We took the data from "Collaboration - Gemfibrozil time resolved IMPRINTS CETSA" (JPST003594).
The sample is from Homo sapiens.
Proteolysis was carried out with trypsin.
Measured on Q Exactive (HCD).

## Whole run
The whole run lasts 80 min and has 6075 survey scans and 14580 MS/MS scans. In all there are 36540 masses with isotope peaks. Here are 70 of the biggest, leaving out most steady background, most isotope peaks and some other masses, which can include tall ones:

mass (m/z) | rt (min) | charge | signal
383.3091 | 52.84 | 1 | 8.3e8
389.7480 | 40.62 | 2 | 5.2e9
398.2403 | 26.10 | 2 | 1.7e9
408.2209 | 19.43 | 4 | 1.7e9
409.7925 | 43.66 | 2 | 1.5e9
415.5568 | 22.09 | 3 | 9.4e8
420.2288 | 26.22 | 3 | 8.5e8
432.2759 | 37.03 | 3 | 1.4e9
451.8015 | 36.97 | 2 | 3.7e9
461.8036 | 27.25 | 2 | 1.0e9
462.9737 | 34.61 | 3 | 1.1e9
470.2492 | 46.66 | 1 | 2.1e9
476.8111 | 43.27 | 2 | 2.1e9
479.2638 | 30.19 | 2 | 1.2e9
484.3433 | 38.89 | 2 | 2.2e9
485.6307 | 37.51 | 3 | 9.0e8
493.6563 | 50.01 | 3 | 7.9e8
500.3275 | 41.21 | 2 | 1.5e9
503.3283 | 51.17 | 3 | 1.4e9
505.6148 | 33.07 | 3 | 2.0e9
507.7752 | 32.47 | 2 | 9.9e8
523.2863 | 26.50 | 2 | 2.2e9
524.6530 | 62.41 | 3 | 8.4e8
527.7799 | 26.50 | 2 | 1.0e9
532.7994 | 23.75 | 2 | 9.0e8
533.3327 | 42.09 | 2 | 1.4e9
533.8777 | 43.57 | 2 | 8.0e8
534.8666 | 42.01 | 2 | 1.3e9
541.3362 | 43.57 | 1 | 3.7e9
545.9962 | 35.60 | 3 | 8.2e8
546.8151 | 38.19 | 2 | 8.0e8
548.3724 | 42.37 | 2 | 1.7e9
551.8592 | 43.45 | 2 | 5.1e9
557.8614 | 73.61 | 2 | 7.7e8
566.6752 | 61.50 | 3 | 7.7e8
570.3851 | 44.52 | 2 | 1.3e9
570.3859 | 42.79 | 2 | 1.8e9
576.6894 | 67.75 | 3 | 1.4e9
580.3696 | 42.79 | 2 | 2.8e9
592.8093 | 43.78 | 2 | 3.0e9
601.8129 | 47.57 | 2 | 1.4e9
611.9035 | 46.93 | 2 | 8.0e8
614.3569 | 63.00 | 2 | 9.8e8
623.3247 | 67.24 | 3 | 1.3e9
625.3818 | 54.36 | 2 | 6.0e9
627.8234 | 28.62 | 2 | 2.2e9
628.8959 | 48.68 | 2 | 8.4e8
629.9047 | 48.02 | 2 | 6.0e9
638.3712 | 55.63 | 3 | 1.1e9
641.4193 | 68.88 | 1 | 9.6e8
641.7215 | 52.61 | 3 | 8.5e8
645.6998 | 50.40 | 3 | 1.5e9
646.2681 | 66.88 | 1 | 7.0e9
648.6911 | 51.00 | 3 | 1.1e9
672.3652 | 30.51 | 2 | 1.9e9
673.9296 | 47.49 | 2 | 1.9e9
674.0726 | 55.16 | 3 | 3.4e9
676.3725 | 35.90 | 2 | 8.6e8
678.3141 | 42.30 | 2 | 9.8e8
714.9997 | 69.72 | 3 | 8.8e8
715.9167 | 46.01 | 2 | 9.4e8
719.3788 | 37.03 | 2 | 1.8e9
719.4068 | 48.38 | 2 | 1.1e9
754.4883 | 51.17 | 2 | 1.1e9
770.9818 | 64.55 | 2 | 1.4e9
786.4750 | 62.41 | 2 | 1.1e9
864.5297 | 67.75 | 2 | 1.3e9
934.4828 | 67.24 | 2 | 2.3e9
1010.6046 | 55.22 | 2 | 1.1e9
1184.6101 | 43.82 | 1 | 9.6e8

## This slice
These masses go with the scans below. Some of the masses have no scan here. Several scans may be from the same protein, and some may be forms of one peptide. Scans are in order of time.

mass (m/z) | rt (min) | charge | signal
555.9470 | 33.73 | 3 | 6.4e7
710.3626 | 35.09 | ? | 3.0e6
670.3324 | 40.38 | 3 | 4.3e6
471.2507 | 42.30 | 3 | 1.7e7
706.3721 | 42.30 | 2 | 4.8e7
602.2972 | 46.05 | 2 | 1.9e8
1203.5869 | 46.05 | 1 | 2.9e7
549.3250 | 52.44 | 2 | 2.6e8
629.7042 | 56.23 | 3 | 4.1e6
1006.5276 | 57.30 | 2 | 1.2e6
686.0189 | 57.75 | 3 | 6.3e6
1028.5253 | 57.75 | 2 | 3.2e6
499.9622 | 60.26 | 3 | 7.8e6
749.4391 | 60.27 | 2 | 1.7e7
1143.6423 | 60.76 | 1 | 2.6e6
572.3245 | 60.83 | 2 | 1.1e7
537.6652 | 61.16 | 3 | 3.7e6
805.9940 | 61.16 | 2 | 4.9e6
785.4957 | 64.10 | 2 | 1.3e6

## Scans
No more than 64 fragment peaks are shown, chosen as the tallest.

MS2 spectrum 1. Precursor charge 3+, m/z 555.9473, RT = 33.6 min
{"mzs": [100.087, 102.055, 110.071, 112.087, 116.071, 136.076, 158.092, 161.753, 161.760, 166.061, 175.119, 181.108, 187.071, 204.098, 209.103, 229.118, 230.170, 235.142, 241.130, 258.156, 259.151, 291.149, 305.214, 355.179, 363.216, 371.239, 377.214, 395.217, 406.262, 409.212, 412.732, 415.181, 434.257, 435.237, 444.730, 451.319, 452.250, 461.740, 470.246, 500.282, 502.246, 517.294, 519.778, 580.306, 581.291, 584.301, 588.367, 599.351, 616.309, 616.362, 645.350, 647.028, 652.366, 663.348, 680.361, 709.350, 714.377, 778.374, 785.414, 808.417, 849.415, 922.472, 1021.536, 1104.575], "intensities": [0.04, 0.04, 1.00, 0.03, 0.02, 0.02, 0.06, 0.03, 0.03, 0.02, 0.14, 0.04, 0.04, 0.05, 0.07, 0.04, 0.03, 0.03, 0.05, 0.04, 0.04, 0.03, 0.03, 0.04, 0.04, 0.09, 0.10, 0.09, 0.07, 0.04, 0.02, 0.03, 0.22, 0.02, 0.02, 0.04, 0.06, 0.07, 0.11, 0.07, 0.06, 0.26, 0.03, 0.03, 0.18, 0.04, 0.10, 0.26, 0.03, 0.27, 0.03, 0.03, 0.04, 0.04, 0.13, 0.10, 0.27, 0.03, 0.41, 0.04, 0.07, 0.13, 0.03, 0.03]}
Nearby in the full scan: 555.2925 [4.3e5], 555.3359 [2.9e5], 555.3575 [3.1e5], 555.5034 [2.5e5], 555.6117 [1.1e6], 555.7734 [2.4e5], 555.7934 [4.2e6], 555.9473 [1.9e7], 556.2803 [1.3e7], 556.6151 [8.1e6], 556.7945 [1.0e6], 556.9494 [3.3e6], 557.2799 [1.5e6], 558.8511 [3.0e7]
Matches: {"[TMTpro]-EM[Oxidation]VHADVELM[Oxidation]R": "99%"}
Protein: GDP-mannose 4,6 dehydratase (GMDS, O60547)
Fragment ions:
imm. H	110.071
y7-CH4SO	785.414
y6-CH4SO	714.377
b3-CH4SO	616.362
b2-CH4SO	517.294
y5-CH4SO	599.351
b1	434.257
b2	581.291
y1	175.119
y8-CH4SO	922.472
b3	680.361
y3-CH4SO	371.239
y4-CH4SO	500.282
a1	406.262
y7	849.415
b6++	502.246
y1-NH3	158.092
a3	652.366
y2-CH4SO	258.156
y5	663.348
imm. E	102.055
b4++	409.212
intact tag	305.214
y6	778.374
internal ADVE	415.181
imm. R-NH3	112.087
y9-CH4SO	1021.536
y3	435.237
b5++	444.730

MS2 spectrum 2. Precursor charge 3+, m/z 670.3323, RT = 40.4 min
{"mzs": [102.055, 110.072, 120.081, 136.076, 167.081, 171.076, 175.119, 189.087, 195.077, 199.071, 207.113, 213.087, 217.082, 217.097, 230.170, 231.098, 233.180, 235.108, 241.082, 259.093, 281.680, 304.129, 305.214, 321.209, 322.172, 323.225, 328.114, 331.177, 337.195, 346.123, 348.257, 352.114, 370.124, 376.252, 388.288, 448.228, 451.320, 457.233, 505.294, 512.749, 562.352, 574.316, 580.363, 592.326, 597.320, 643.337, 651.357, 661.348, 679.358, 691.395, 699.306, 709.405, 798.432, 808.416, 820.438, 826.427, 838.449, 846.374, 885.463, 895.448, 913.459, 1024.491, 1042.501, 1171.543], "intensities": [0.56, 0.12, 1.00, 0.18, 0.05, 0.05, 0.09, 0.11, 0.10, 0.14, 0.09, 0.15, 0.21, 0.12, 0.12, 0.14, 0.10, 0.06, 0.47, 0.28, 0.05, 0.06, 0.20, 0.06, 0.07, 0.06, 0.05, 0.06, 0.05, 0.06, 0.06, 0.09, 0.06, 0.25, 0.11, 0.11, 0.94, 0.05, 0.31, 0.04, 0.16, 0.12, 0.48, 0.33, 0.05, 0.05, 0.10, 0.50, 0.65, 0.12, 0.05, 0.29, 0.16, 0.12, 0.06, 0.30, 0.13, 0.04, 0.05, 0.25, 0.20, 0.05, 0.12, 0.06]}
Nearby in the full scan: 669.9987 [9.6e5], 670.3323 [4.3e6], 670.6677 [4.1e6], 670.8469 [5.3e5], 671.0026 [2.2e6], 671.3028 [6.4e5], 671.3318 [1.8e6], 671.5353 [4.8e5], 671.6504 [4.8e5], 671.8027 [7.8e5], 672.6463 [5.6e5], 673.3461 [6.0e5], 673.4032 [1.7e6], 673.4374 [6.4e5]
Matches: {"[TMTpro]-AESSFSEEEEEK[TMTpro]": "99%"}
Protein: COMM domain-containing protein 10 (COMMD10, Q9Y6G5)
Fragment ions:
imm. F	120.081
y1	451.320
b4	679.358
imm. E	102.055
b4-H2O	661.348
y2	580.363
internal EE-H2O	241.082
b3	592.326
b2	505.294
b5	826.427
y3	709.405
internal EE	259.093
b6-H2O	895.448
b1	376.252
internal ES	217.082
intact tag	305.214
b6	913.459
a5	798.432
y2-H2O	562.352
internal ES-H2O	199.071
internal EE-CO	231.098
y4	838.449
internal SF-H2O	217.097
b3-H2O	574.316
b7	1042.501
b5-H2O	808.416
y3-H2O	691.395
internal ES-CO	189.087
internal SF-CO	207.113
internal SEE	346.123
y4-H2O	820.438
a1	348.257
internal SF	235.108
b8	1171.543
y2-H2O++	281.680
internal SEE-H2O	328.114
b7-H2O	1024.491
a6	885.463

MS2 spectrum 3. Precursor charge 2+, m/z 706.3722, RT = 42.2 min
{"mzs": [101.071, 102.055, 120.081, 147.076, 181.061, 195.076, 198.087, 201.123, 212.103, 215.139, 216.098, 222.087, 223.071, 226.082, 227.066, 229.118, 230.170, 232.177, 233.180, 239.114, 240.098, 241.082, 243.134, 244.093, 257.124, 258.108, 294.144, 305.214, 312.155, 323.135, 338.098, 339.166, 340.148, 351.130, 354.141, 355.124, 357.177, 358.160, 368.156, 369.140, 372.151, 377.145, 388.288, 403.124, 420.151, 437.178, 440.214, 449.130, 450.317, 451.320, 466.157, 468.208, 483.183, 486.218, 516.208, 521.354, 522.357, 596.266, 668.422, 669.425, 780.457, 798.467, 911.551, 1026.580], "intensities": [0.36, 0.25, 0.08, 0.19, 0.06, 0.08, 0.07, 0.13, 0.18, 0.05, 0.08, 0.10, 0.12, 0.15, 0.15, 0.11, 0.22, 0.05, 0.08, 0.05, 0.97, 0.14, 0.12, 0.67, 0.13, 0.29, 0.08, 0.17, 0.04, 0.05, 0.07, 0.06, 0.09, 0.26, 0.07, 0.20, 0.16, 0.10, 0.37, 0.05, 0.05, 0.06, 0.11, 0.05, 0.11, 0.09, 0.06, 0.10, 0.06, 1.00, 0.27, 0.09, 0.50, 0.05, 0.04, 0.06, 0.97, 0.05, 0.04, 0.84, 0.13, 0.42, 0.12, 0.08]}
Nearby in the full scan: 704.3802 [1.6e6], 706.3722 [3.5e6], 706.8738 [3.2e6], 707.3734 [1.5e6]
Matches: {"EQQDLEFAK[TMTpro]": "99%"}
Protein: 26S proteasome non-ATPase regulatory subunit 3 (PSMD3, O43242)
Fragment ions:
y1	451.320
b2-H2O	240.098
y2	522.357
y3	669.425
internal QD	244.093
b4-H2O	483.183
y4	798.467
b3-H2O	368.156
imm. Q	101.071
b2	258.108
a1	102.055
intact tag	305.214
internal QDL	357.177
b2-NH3	241.082
y4-H2O	780.457
internal QQ	257.124
internal DL-CO	201.123
internal LE	243.134
y5	911.551
internal DL	229.118
internal DLE	358.160
internal DLE-H2O	340.148
y6	1026.580
imm. F	120.081
internal QD-CO	216.098
b5-H2O	596.266
internal QDLE	486.218
internal QQD	372.151
b3-NH3	369.140
internal LE-CO	215.139

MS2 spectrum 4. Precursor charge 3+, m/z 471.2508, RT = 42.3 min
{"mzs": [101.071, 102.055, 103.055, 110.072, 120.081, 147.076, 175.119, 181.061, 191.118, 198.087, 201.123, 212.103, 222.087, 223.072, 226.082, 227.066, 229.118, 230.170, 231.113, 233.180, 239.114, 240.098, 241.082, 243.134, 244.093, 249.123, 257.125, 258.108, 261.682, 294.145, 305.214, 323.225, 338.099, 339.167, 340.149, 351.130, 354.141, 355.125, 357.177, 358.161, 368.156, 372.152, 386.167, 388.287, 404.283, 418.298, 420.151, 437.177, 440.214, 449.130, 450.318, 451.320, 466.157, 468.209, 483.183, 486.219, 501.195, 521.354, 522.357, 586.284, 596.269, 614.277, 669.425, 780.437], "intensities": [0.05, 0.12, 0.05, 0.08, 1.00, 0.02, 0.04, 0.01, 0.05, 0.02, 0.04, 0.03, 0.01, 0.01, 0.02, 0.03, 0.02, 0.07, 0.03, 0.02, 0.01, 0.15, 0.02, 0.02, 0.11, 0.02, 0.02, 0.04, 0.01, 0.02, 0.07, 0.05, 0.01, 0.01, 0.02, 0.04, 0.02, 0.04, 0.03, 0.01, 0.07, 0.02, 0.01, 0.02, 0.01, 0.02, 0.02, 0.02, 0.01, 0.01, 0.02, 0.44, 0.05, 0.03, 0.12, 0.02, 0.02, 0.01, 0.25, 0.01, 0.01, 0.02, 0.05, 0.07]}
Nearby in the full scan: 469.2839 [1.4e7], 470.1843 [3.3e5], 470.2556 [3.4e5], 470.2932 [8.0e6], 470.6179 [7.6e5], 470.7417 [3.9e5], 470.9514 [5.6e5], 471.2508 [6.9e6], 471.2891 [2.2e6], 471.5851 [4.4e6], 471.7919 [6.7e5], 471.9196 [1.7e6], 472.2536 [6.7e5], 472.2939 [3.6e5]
Same neutral mass as scan 3, at another charge and at about the same time. Shared peaks include that scan's b2, y1, y2 and y3.
Matches: {"EQQDLEFAK[TMTpro]": "99%"}
Protein: 26S proteasome non-ATPase regulatory subunit 3 (PSMD3, O43242)
Fragment ions:
imm. F	120.081
y1	451.320
y2	522.357
b2-H2O	240.098
b4-H2O	483.183
a1	102.055
internal QD	244.093
intact tag	305.214
b3-H2O	368.156
y3	669.425
imm. Q	101.071
b2	258.108
internal DL-CO	201.123
internal QDL	357.177
b4	501.195
internal QQ	257.125
internal DL	229.118
internal LE	243.134
internal DLE-H2O	340.149
b5	614.277
b2-NH3	241.082
internal QDLE	486.219
internal QQD	372.152
internal DLE	358.161
a5	586.284
b5-H2O	596.269
y2++	261.682
b3	386.167

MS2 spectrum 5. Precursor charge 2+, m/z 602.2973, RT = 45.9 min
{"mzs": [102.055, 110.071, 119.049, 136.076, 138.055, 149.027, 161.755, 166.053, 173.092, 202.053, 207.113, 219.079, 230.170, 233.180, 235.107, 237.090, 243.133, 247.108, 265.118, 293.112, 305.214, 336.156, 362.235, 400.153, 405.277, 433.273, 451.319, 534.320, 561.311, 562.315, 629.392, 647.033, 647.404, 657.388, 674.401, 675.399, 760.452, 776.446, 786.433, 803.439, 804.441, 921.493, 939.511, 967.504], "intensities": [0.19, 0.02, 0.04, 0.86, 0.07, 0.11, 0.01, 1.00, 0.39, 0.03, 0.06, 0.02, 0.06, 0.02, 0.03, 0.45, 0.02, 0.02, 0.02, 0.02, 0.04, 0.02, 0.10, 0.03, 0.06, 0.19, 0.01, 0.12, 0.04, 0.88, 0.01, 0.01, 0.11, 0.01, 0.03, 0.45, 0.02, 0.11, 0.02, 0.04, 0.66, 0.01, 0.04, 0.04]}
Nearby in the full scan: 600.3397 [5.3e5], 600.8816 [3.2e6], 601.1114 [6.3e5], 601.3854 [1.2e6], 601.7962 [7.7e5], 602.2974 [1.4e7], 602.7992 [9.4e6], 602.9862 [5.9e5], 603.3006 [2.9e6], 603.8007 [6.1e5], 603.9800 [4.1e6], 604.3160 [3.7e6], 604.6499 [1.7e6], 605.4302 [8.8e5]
Matches: {"[TMTpro]-GAEIEYAM[Oxidation]": "99%"}
Protein: Myeloid-derived growth factor (MYDGF, Q969H8)
Fragment ions:
y1	166.053
b3	562.315
imm. Y	136.076
b5	804.441
b4	675.399
y2	237.090
y2-CH4SO	173.092
b2	433.273
imm. E	102.055
a3	534.320
a4	647.404
a5	776.446
b1	362.235
internal YA-CO	207.113
a2	405.277
intact tag	305.214
b6	967.504
a6	939.511
y3	400.153
internal YA	235.107
internal EY-CO	265.118
internal EY	293.112
internal EI	243.133
y2-H2O	219.079
b5-H2O	786.433
y3-CH4SO	336.156
b4-H2O	657.388

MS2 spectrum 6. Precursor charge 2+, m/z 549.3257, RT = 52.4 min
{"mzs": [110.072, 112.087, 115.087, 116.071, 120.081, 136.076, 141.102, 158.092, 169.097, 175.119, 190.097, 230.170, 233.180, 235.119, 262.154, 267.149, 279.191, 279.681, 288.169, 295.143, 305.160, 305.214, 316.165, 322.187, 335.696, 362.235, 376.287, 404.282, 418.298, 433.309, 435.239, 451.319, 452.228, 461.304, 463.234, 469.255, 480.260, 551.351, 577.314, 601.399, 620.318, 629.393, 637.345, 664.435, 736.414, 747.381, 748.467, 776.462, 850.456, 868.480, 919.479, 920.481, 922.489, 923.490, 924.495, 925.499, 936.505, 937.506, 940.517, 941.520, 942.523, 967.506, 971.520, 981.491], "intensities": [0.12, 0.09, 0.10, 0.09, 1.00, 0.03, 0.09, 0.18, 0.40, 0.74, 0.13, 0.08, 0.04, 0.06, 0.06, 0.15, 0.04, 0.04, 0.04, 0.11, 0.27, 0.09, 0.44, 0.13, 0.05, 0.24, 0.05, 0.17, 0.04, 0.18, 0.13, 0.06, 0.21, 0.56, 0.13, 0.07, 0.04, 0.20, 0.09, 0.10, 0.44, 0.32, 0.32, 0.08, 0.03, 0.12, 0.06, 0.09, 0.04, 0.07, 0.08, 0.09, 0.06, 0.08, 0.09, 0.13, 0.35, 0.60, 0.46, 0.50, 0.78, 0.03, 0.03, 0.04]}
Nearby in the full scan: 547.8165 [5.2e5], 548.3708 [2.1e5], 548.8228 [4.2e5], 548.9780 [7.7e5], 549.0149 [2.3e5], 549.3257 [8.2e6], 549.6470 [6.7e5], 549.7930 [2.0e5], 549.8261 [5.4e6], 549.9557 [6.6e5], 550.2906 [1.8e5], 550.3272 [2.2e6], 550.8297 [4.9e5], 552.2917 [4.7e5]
Matches: {"[TMTpro]-GVPAFFR": "98%"}
Protein: 5'-3' exoribonuclease 2 (XRN2, Q9H0D6)
Fragment ions:
imm. F	120.081
y1	175.119
b2	461.304
internal PAF	316.165
y5-NH3	620.318
internal PA	169.097
b4	629.393
y5	637.345
y2-NH3	305.160
b1	362.235
y3-NH3	452.228
y1-NH3	158.092
a2	433.309
internal FF-CO	267.149
internal PAFF	463.234
y2	322.187
internal FF	295.143
a4	601.399
internal PA-CO	141.102
imm. R-NH3	112.087
b5	776.462
intact tag	305.214
y3	469.255
a5	748.467
y6	736.414

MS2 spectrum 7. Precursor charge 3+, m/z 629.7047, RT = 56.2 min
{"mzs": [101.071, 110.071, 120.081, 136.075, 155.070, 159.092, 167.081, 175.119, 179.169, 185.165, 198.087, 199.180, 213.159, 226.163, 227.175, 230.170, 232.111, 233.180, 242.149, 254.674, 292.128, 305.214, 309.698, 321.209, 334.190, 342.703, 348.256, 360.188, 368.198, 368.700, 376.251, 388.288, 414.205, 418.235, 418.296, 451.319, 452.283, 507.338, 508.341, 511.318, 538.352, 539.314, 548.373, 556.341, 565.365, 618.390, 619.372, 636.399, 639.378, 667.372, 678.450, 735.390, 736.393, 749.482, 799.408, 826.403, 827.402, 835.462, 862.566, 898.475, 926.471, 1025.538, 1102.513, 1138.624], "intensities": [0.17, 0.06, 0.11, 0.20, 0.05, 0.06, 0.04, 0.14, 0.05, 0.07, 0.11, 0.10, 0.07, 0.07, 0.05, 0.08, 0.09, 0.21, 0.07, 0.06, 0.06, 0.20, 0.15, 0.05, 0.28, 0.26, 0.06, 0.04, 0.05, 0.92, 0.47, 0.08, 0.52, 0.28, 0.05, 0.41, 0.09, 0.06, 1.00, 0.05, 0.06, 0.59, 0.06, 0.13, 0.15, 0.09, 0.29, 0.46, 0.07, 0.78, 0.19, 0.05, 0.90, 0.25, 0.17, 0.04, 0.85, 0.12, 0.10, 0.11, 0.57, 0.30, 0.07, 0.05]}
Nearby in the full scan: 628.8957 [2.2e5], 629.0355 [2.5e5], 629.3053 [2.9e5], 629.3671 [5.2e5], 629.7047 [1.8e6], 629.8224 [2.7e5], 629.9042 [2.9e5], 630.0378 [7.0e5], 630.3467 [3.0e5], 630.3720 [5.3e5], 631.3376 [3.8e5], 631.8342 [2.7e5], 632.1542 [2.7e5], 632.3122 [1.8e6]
Matches: {"[TMTpro]-AYQC[Carbamidomethyl]VVLLQGK[TMTpro]": "99%"}
Protein: Arginine--tRNA ligase, cytoplasmic (RARS1, P54136)
Fragment ions:
y2	508.341
b4	827.402
b3	667.372
b2	539.314
b5	926.471
b1	376.251
y3	636.399
y1	451.319
b6	1025.538
y3-NH3	619.372
y4	749.482
imm. Y	136.075
intact tag	305.214
a4	799.408
imm. Q	101.071
a5	898.475
y5	862.566
internal LL-CO	199.180
y3-H2O	618.390
y1++	226.163
a3	639.378
internal VL	213.159
internal VL-CO	185.165
internal LQ	242.149
y2++	254.674
internal YQ	292.128
a1	348.256
b7	1138.624
internal LL	227.175
a2	511.318

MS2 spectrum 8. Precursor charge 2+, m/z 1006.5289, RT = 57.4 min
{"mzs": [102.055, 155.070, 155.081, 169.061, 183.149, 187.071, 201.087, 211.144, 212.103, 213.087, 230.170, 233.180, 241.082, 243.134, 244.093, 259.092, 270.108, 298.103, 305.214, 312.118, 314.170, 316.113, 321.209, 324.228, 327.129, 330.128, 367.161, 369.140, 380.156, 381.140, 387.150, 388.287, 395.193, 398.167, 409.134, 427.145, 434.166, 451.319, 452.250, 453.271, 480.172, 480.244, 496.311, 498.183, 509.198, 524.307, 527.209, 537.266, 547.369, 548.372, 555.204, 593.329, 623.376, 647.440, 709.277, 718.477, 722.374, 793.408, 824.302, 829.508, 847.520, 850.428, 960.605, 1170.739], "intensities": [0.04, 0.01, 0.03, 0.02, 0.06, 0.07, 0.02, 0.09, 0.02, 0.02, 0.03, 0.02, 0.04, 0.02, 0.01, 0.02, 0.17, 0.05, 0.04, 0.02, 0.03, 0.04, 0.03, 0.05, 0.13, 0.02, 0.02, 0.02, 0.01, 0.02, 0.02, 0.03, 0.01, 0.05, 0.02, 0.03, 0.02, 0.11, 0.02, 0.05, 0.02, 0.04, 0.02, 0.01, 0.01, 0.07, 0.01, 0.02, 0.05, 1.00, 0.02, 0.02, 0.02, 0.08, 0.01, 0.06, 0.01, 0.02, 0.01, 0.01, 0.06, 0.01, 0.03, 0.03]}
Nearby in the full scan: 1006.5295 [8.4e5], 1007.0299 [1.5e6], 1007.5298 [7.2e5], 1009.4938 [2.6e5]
Matches: {"EGEEAGPGDPLLEAVPK[TMTpro]": "98%"}
Protein: Hsp90 co-chaperone Cdc37 (CDC37, Q16543)
Fragment ions:
y2	548.372
internal PGD	270.108
internal GPGD	327.129
y1	451.319
internal PL	211.144
y3	647.440
internal PLLEA	524.307
b2	187.071
y4	718.477
internal PL-CO	183.149
y5	847.520
internal PLL	324.228
internal PLLE	453.271
b3-H2O	298.103
b3	316.113
a1	102.055
intact tag	305.214
internal EE-H2O	241.082
internal PGDPL	480.244
y6	960.605
internal GP	155.081
internal LEA	314.170
b4-H2O	427.145
y8	1170.739
internal EE	259.092
internal EEA-H2O	312.118
internal EA	201.087
internal PGDP	367.161
internal GPG	212.103
b2-H2O	169.061
internal LE	243.134
internal PGDPLL	593.329
internal GEEA	387.150
b6-H2O	555.204
internal EEA	330.128
internal DP	213.087
internal PLLEAV	623.376
y5-H2O	829.508
b5-H2O	498.183
b9-H2O	824.302
b8-H2O	709.277

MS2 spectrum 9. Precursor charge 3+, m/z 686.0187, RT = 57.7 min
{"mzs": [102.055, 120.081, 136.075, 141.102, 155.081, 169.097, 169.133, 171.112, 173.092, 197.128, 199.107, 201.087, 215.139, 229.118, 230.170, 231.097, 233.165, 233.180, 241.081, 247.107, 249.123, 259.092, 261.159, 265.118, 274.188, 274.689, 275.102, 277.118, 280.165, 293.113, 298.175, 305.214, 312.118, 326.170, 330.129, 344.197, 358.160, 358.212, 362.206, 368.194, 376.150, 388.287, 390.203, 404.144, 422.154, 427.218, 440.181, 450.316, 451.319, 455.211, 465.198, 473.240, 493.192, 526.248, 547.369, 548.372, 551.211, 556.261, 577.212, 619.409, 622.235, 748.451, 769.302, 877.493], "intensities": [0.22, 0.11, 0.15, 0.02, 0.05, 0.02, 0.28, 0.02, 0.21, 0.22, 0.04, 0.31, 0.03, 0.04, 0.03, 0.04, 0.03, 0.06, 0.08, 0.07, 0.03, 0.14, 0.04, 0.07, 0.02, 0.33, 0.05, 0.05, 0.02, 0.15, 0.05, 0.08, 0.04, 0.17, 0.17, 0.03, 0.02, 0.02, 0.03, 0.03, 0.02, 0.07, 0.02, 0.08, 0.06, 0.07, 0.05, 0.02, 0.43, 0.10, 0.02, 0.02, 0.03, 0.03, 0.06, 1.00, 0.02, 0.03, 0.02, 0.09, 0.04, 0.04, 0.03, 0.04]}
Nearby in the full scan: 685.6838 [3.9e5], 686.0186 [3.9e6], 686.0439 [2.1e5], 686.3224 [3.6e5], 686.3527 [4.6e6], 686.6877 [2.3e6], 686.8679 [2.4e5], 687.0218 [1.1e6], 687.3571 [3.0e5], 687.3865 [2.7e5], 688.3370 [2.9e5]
Matches: {"AEEYEFLTPVEEAPK[TMTpro]": "99%"}
Protein: Rho GDP-dissociation inhibitor 1 (ARHGDIA, P52565)
Fragment ions:
y2	548.372
y1	451.319
y2++	274.689
b2	201.087
internal PV-CO	169.133
imm. E	102.055
internal PV	197.128
a2	173.092
internal PVE	326.170
b3	330.129
internal EY	293.113
imm. Y	136.075
internal EE	259.092
imm. F	120.081
internal PVEE	455.211
y3	619.409
internal EE-H2O	241.081
intact tag	305.214
internal EEY-H2O	404.144
internal EY-CO	265.118
internal TPVE	427.218
internal EEY	422.154
internal YEF	440.181
internal TPV	298.175
internal EF	277.118
internal EY-H2O	275.102
b3-H2O	312.118
internal FL	261.159
internal EE-CO	231.097
y4	748.451
internal VE	229.118
b5	622.235
y5	877.493
internal TP	199.107
b4	493.192
internal FLT-H2O	344.197
b6	769.302
internal LT	215.139
internal FL-CO	233.165
internal PVEEA	526.248
internal EF-CO	249.123
internal FLT	362.206
internal TP-CO	171.112
a4	465.198
internal VEE	358.160
internal AP-CO	141.102
internal TPV-H2O	280.165
internal AP	169.097
internal EFL	390.203

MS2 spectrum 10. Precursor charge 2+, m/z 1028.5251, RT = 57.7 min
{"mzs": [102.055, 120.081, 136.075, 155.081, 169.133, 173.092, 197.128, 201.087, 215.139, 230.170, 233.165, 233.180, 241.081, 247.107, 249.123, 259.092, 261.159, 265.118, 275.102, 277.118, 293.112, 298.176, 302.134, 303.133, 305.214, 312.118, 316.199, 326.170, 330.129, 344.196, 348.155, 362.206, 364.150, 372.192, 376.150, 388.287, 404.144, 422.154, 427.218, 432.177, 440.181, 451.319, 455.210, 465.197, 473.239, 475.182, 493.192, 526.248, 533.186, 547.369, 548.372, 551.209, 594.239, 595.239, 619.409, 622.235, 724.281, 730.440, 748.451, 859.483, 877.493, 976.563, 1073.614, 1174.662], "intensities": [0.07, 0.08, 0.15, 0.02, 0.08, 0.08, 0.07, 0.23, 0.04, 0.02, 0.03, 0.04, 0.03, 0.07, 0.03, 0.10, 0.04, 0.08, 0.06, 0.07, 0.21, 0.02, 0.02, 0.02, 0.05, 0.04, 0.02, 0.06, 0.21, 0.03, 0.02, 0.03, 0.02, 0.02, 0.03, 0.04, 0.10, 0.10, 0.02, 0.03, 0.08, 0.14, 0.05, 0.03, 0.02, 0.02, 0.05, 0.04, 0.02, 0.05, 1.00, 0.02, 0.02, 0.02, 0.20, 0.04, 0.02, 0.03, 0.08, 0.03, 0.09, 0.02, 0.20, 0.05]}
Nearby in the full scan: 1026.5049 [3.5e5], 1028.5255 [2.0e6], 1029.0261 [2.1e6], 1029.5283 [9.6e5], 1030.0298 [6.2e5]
Same neutral mass as scan 9, in a different charge state and at about the same time. Shared peaks include that scan's b3, b4, b5, y1, y2, y3, y4 and y5.
Matches: {"AEEYEFLTPVEEAPK[TMTpro]": "99%"}
Protein: Rho GDP-dissociation inhibitor 1 (ARHGDIA, P52565)
Fragment ions:
y2	548.372
b2	201.087
internal EY	293.112
b3	330.129
y7	1073.614
y3	619.409
imm. Y	136.075
y1	451.319
internal EEY-H2O	404.144
internal EEY	422.154
internal EE	259.092
y5	877.493
a2	173.092
internal PV-CO	169.133
imm. F	120.081
internal YEF	440.181
internal EY-CO	265.118
y4	748.451
internal EF	277.118
internal PV	197.128
imm. E	102.055
internal PVE	326.170
internal EY-H2O	275.102
intact tag	305.214
internal PVEE	455.210
b4	493.192
y8	1174.662
internal PVEEA	526.248
internal FL	261.159
b3-H2O	312.118
b5	622.235
internal LT	215.139
internal EE-H2O	241.081
internal FL-CO	233.165
internal EF-CO	249.123
internal FLT-H2O	344.196
internal FLT	362.206
a4	465.197
y5-H2O	859.483
y4-H2O	730.440
a3	302.134
b4-H2O	475.182
internal TPV	298.176
internal TPVE	427.218
a5	594.239
y6	976.563

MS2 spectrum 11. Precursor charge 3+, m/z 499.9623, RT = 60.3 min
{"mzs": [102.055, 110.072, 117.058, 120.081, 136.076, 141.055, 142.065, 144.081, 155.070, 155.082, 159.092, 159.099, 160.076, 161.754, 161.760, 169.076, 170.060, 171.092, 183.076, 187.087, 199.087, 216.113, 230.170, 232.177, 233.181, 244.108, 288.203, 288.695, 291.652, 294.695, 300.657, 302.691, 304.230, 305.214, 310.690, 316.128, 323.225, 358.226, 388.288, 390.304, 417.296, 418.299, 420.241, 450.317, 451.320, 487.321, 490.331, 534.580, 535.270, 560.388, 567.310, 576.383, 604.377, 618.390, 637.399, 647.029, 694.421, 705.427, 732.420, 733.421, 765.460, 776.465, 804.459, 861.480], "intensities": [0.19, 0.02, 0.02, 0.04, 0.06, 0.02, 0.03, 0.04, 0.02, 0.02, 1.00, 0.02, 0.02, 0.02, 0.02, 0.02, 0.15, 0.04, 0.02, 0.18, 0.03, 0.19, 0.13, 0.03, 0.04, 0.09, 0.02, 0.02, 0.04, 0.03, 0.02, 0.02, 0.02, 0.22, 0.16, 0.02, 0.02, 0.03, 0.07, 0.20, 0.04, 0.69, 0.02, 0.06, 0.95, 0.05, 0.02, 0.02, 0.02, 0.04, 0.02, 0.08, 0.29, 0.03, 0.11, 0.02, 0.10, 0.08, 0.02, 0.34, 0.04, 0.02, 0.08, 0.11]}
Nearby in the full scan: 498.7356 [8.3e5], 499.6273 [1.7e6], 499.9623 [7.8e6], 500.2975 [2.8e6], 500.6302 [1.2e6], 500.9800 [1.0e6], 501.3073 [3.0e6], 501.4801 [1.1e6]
Matches: {"[TMTpro]-LWEAGWK[TMTpro]": "99%"}
Protein: 5'-3' exoribonuclease 2 (XRN2, Q9H0D6)
Fragment ions:
imm. W	159.092
y1	451.320
b1	418.299
b3	733.421
b2	604.377
intact tag	305.214
a1	390.304
imm. E	102.055
internal GW-CO	216.113
y2-NH3++	310.690
y2	637.399
b5	861.480
y3	694.421
internal GW	244.108
b4	804.459
a2	576.383
a3	705.427
y4	765.460
a4	776.465
internal WE	316.128

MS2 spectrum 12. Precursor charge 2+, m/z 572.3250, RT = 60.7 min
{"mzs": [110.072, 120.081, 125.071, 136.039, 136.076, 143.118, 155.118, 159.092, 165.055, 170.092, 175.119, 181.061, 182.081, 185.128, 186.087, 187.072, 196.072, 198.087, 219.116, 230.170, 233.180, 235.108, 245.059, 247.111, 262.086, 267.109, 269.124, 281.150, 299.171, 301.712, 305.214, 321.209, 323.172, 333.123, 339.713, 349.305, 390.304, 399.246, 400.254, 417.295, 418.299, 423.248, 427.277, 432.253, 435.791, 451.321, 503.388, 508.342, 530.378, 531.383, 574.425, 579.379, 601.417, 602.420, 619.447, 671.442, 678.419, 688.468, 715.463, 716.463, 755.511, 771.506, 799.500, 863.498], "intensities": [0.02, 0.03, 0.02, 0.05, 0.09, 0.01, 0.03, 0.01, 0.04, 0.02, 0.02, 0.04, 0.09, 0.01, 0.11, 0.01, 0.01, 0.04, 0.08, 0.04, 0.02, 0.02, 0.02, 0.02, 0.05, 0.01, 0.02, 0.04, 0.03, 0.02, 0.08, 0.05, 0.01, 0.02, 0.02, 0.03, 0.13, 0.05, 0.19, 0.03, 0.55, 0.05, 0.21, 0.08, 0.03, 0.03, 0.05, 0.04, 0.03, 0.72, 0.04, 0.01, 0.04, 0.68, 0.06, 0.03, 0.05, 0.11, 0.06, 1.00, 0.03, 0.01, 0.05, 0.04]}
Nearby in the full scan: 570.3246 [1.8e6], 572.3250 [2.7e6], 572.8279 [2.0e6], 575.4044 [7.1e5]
Matches: {"[TMTpro]-LLANM[Oxidation]VY": "99%"}
Protein: Proteasome subunit beta type-5 (PSMB5, P28074)
Fragment ions:
b4	716.463
b2	531.383
b3	602.420
b1	418.299
a1	390.304
a4	688.468
internal AN	186.087
imm. Y	136.076
y1	182.081
intact tag	305.214
internal M[Oxidation]V-CO	219.116
b5-CH4SO	799.500
internal NM[Oxidation]	262.086
a2	503.388
b5	863.498
y2	281.150
a3	574.425
internal LAN	299.171
internal M[Oxidation]V	247.111
internal ANM[Oxidation]	333.123
internal LA	185.128

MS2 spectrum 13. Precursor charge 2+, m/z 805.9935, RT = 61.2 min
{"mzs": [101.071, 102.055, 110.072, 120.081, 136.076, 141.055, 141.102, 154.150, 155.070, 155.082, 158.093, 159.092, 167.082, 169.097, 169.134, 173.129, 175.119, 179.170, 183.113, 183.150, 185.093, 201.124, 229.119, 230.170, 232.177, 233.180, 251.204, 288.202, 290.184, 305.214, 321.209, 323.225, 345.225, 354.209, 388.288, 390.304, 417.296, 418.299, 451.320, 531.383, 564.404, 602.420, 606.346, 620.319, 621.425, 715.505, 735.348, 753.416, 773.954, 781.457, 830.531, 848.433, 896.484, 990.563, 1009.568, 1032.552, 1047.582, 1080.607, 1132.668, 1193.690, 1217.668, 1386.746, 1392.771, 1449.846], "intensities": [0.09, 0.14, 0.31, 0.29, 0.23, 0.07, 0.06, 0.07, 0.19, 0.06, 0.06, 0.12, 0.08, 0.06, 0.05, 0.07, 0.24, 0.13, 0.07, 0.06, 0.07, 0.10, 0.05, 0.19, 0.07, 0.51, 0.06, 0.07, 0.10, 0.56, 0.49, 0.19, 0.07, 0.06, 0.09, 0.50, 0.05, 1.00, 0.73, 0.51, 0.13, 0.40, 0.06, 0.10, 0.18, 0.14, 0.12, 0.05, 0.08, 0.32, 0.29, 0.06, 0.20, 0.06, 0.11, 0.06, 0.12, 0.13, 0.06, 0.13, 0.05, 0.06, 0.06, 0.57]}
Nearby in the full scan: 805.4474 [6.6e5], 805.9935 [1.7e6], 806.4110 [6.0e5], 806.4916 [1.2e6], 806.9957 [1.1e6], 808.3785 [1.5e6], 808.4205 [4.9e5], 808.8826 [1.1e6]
Matches: {"[TMTpro]-ILALDC[Carbamidomethyl]GLK[TMTpro]": "99%"}
Protein: Multifunctional protein CAD (CAD, P27708)
Fragment ions:
b1	418.299
y1	451.320
intact tag	305.214
b2	531.383
a1	390.304
b3	602.420
y4	781.457
b5	830.531
y5	896.484
y3	621.425
b4	715.505
y2	564.404
y8	1193.690
y7	1080.607
b7	1047.582
y6	1009.568
internal LD-CO	201.124
b6	990.563
internal LD	229.119

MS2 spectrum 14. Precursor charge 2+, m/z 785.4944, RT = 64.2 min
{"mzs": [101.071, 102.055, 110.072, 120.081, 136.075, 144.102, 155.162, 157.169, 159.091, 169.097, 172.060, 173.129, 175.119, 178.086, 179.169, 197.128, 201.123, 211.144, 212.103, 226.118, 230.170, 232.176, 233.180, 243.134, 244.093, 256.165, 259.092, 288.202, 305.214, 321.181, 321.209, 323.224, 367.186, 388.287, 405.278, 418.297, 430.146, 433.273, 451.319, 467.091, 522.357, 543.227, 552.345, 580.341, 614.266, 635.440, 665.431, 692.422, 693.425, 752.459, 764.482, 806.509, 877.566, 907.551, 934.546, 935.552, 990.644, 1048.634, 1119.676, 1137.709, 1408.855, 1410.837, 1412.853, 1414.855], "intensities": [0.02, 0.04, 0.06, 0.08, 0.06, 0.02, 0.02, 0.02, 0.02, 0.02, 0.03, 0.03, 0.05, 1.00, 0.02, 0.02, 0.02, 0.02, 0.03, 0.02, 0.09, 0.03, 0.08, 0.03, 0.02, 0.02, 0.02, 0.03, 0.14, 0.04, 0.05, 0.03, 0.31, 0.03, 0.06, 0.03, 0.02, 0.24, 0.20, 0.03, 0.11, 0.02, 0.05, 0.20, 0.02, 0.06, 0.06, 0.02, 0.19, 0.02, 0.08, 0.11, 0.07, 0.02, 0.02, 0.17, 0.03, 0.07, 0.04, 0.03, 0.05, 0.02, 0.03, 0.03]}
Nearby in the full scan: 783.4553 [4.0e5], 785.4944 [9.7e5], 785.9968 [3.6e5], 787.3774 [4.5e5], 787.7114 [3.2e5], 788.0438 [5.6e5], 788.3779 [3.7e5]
Matches: {"[TMTpro]-QFILELAK[TMTpro]": "99%"}
Protein: Hsp90 co-chaperone Cdc37 (CDC37, Q16543)
Fragment ions:
b1	433.273
y1	451.319
b2	580.341
b3	693.425
b5	935.552
intact tag	305.214
y2	522.357
b4	806.509
imm. F	120.081
y4	764.482
b6	1048.634
y5	877.566
a3	665.431
y3	635.440
a1	405.278
a2	552.345
b7	1119.676
imm. E	102.055
internal LE	243.134
y6	990.644
y7	1137.709
imm. Q	101.071
a5	907.551

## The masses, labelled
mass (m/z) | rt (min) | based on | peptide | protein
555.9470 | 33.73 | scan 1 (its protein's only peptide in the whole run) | [TMTpro]-EM[Oxidation]VHADVELM[Oxidation]R | GMDS (rests on one peptide)
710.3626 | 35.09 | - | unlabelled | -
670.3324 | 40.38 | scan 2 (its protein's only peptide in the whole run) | [TMTpro]-AESSFSEEEEEK[TMTpro] | COMMD10 (rests on one peptide)
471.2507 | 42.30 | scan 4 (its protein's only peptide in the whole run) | EQQDLEFAK[TMTpro] | PSMD3 (rests on one peptide)
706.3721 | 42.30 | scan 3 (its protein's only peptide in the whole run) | EQQDLEFAK[TMTpro] | PSMD3 (rests on one peptide)
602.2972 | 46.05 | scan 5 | [TMTpro]-GAEIEYAM[Oxidation] | MYDGF
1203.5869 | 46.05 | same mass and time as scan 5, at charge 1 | [TMTpro]-GAEIEYAM[Oxidation] | MYDGF
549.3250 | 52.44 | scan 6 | [TMTpro]-GVPAFFR | XRN2
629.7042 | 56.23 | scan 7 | [TMTpro]-AYQC[Carbamidomethyl]VVLLQGK[TMTpro] | RARS1
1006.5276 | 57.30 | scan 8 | EGEEAGPGDPLLEAVPK[TMTpro] | CDC37
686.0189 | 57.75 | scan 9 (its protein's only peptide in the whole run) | AEEYEFLTPVEEAPK[TMTpro] | ARHGDIA (rests on one peptide)
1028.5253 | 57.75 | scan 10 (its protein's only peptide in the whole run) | AEEYEFLTPVEEAPK[TMTpro] | ARHGDIA (rests on one peptide)
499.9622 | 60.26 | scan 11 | [TMTpro]-LWEAGWK[TMTpro] | XRN2
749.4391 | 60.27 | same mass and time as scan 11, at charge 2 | [TMTpro]-LWEAGWK[TMTpro] | XRN2
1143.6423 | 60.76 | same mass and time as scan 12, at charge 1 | [TMTpro]-LLANM[Oxidation]VY | PSMB5
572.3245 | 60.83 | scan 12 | [TMTpro]-LLANM[Oxidation]VY | PSMB5
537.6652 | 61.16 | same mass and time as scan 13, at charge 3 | [TMTpro]-ILALDC[Carbamidomethyl]GLK[TMTpro] | CAD
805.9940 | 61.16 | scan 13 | [TMTpro]-ILALDC[Carbamidomethyl]GLK[TMTpro] | CAD
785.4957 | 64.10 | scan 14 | [TMTpro]-QFILELAK[TMTpro] | CDC37

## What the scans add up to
- Scans 6 and 11: 2 peptides of 5'-3' exoribonuclease 2 (XRN2, Q9H0D6). These scans cover residues 2-8 and 511-517 of its 950 residues.
- Scans 8 and 14: 2 peptides of Hsp90 co-chaperone Cdc37 (CDC37, Q16543). These scans cover residues 217-224 and 353-369 of its 378 residues.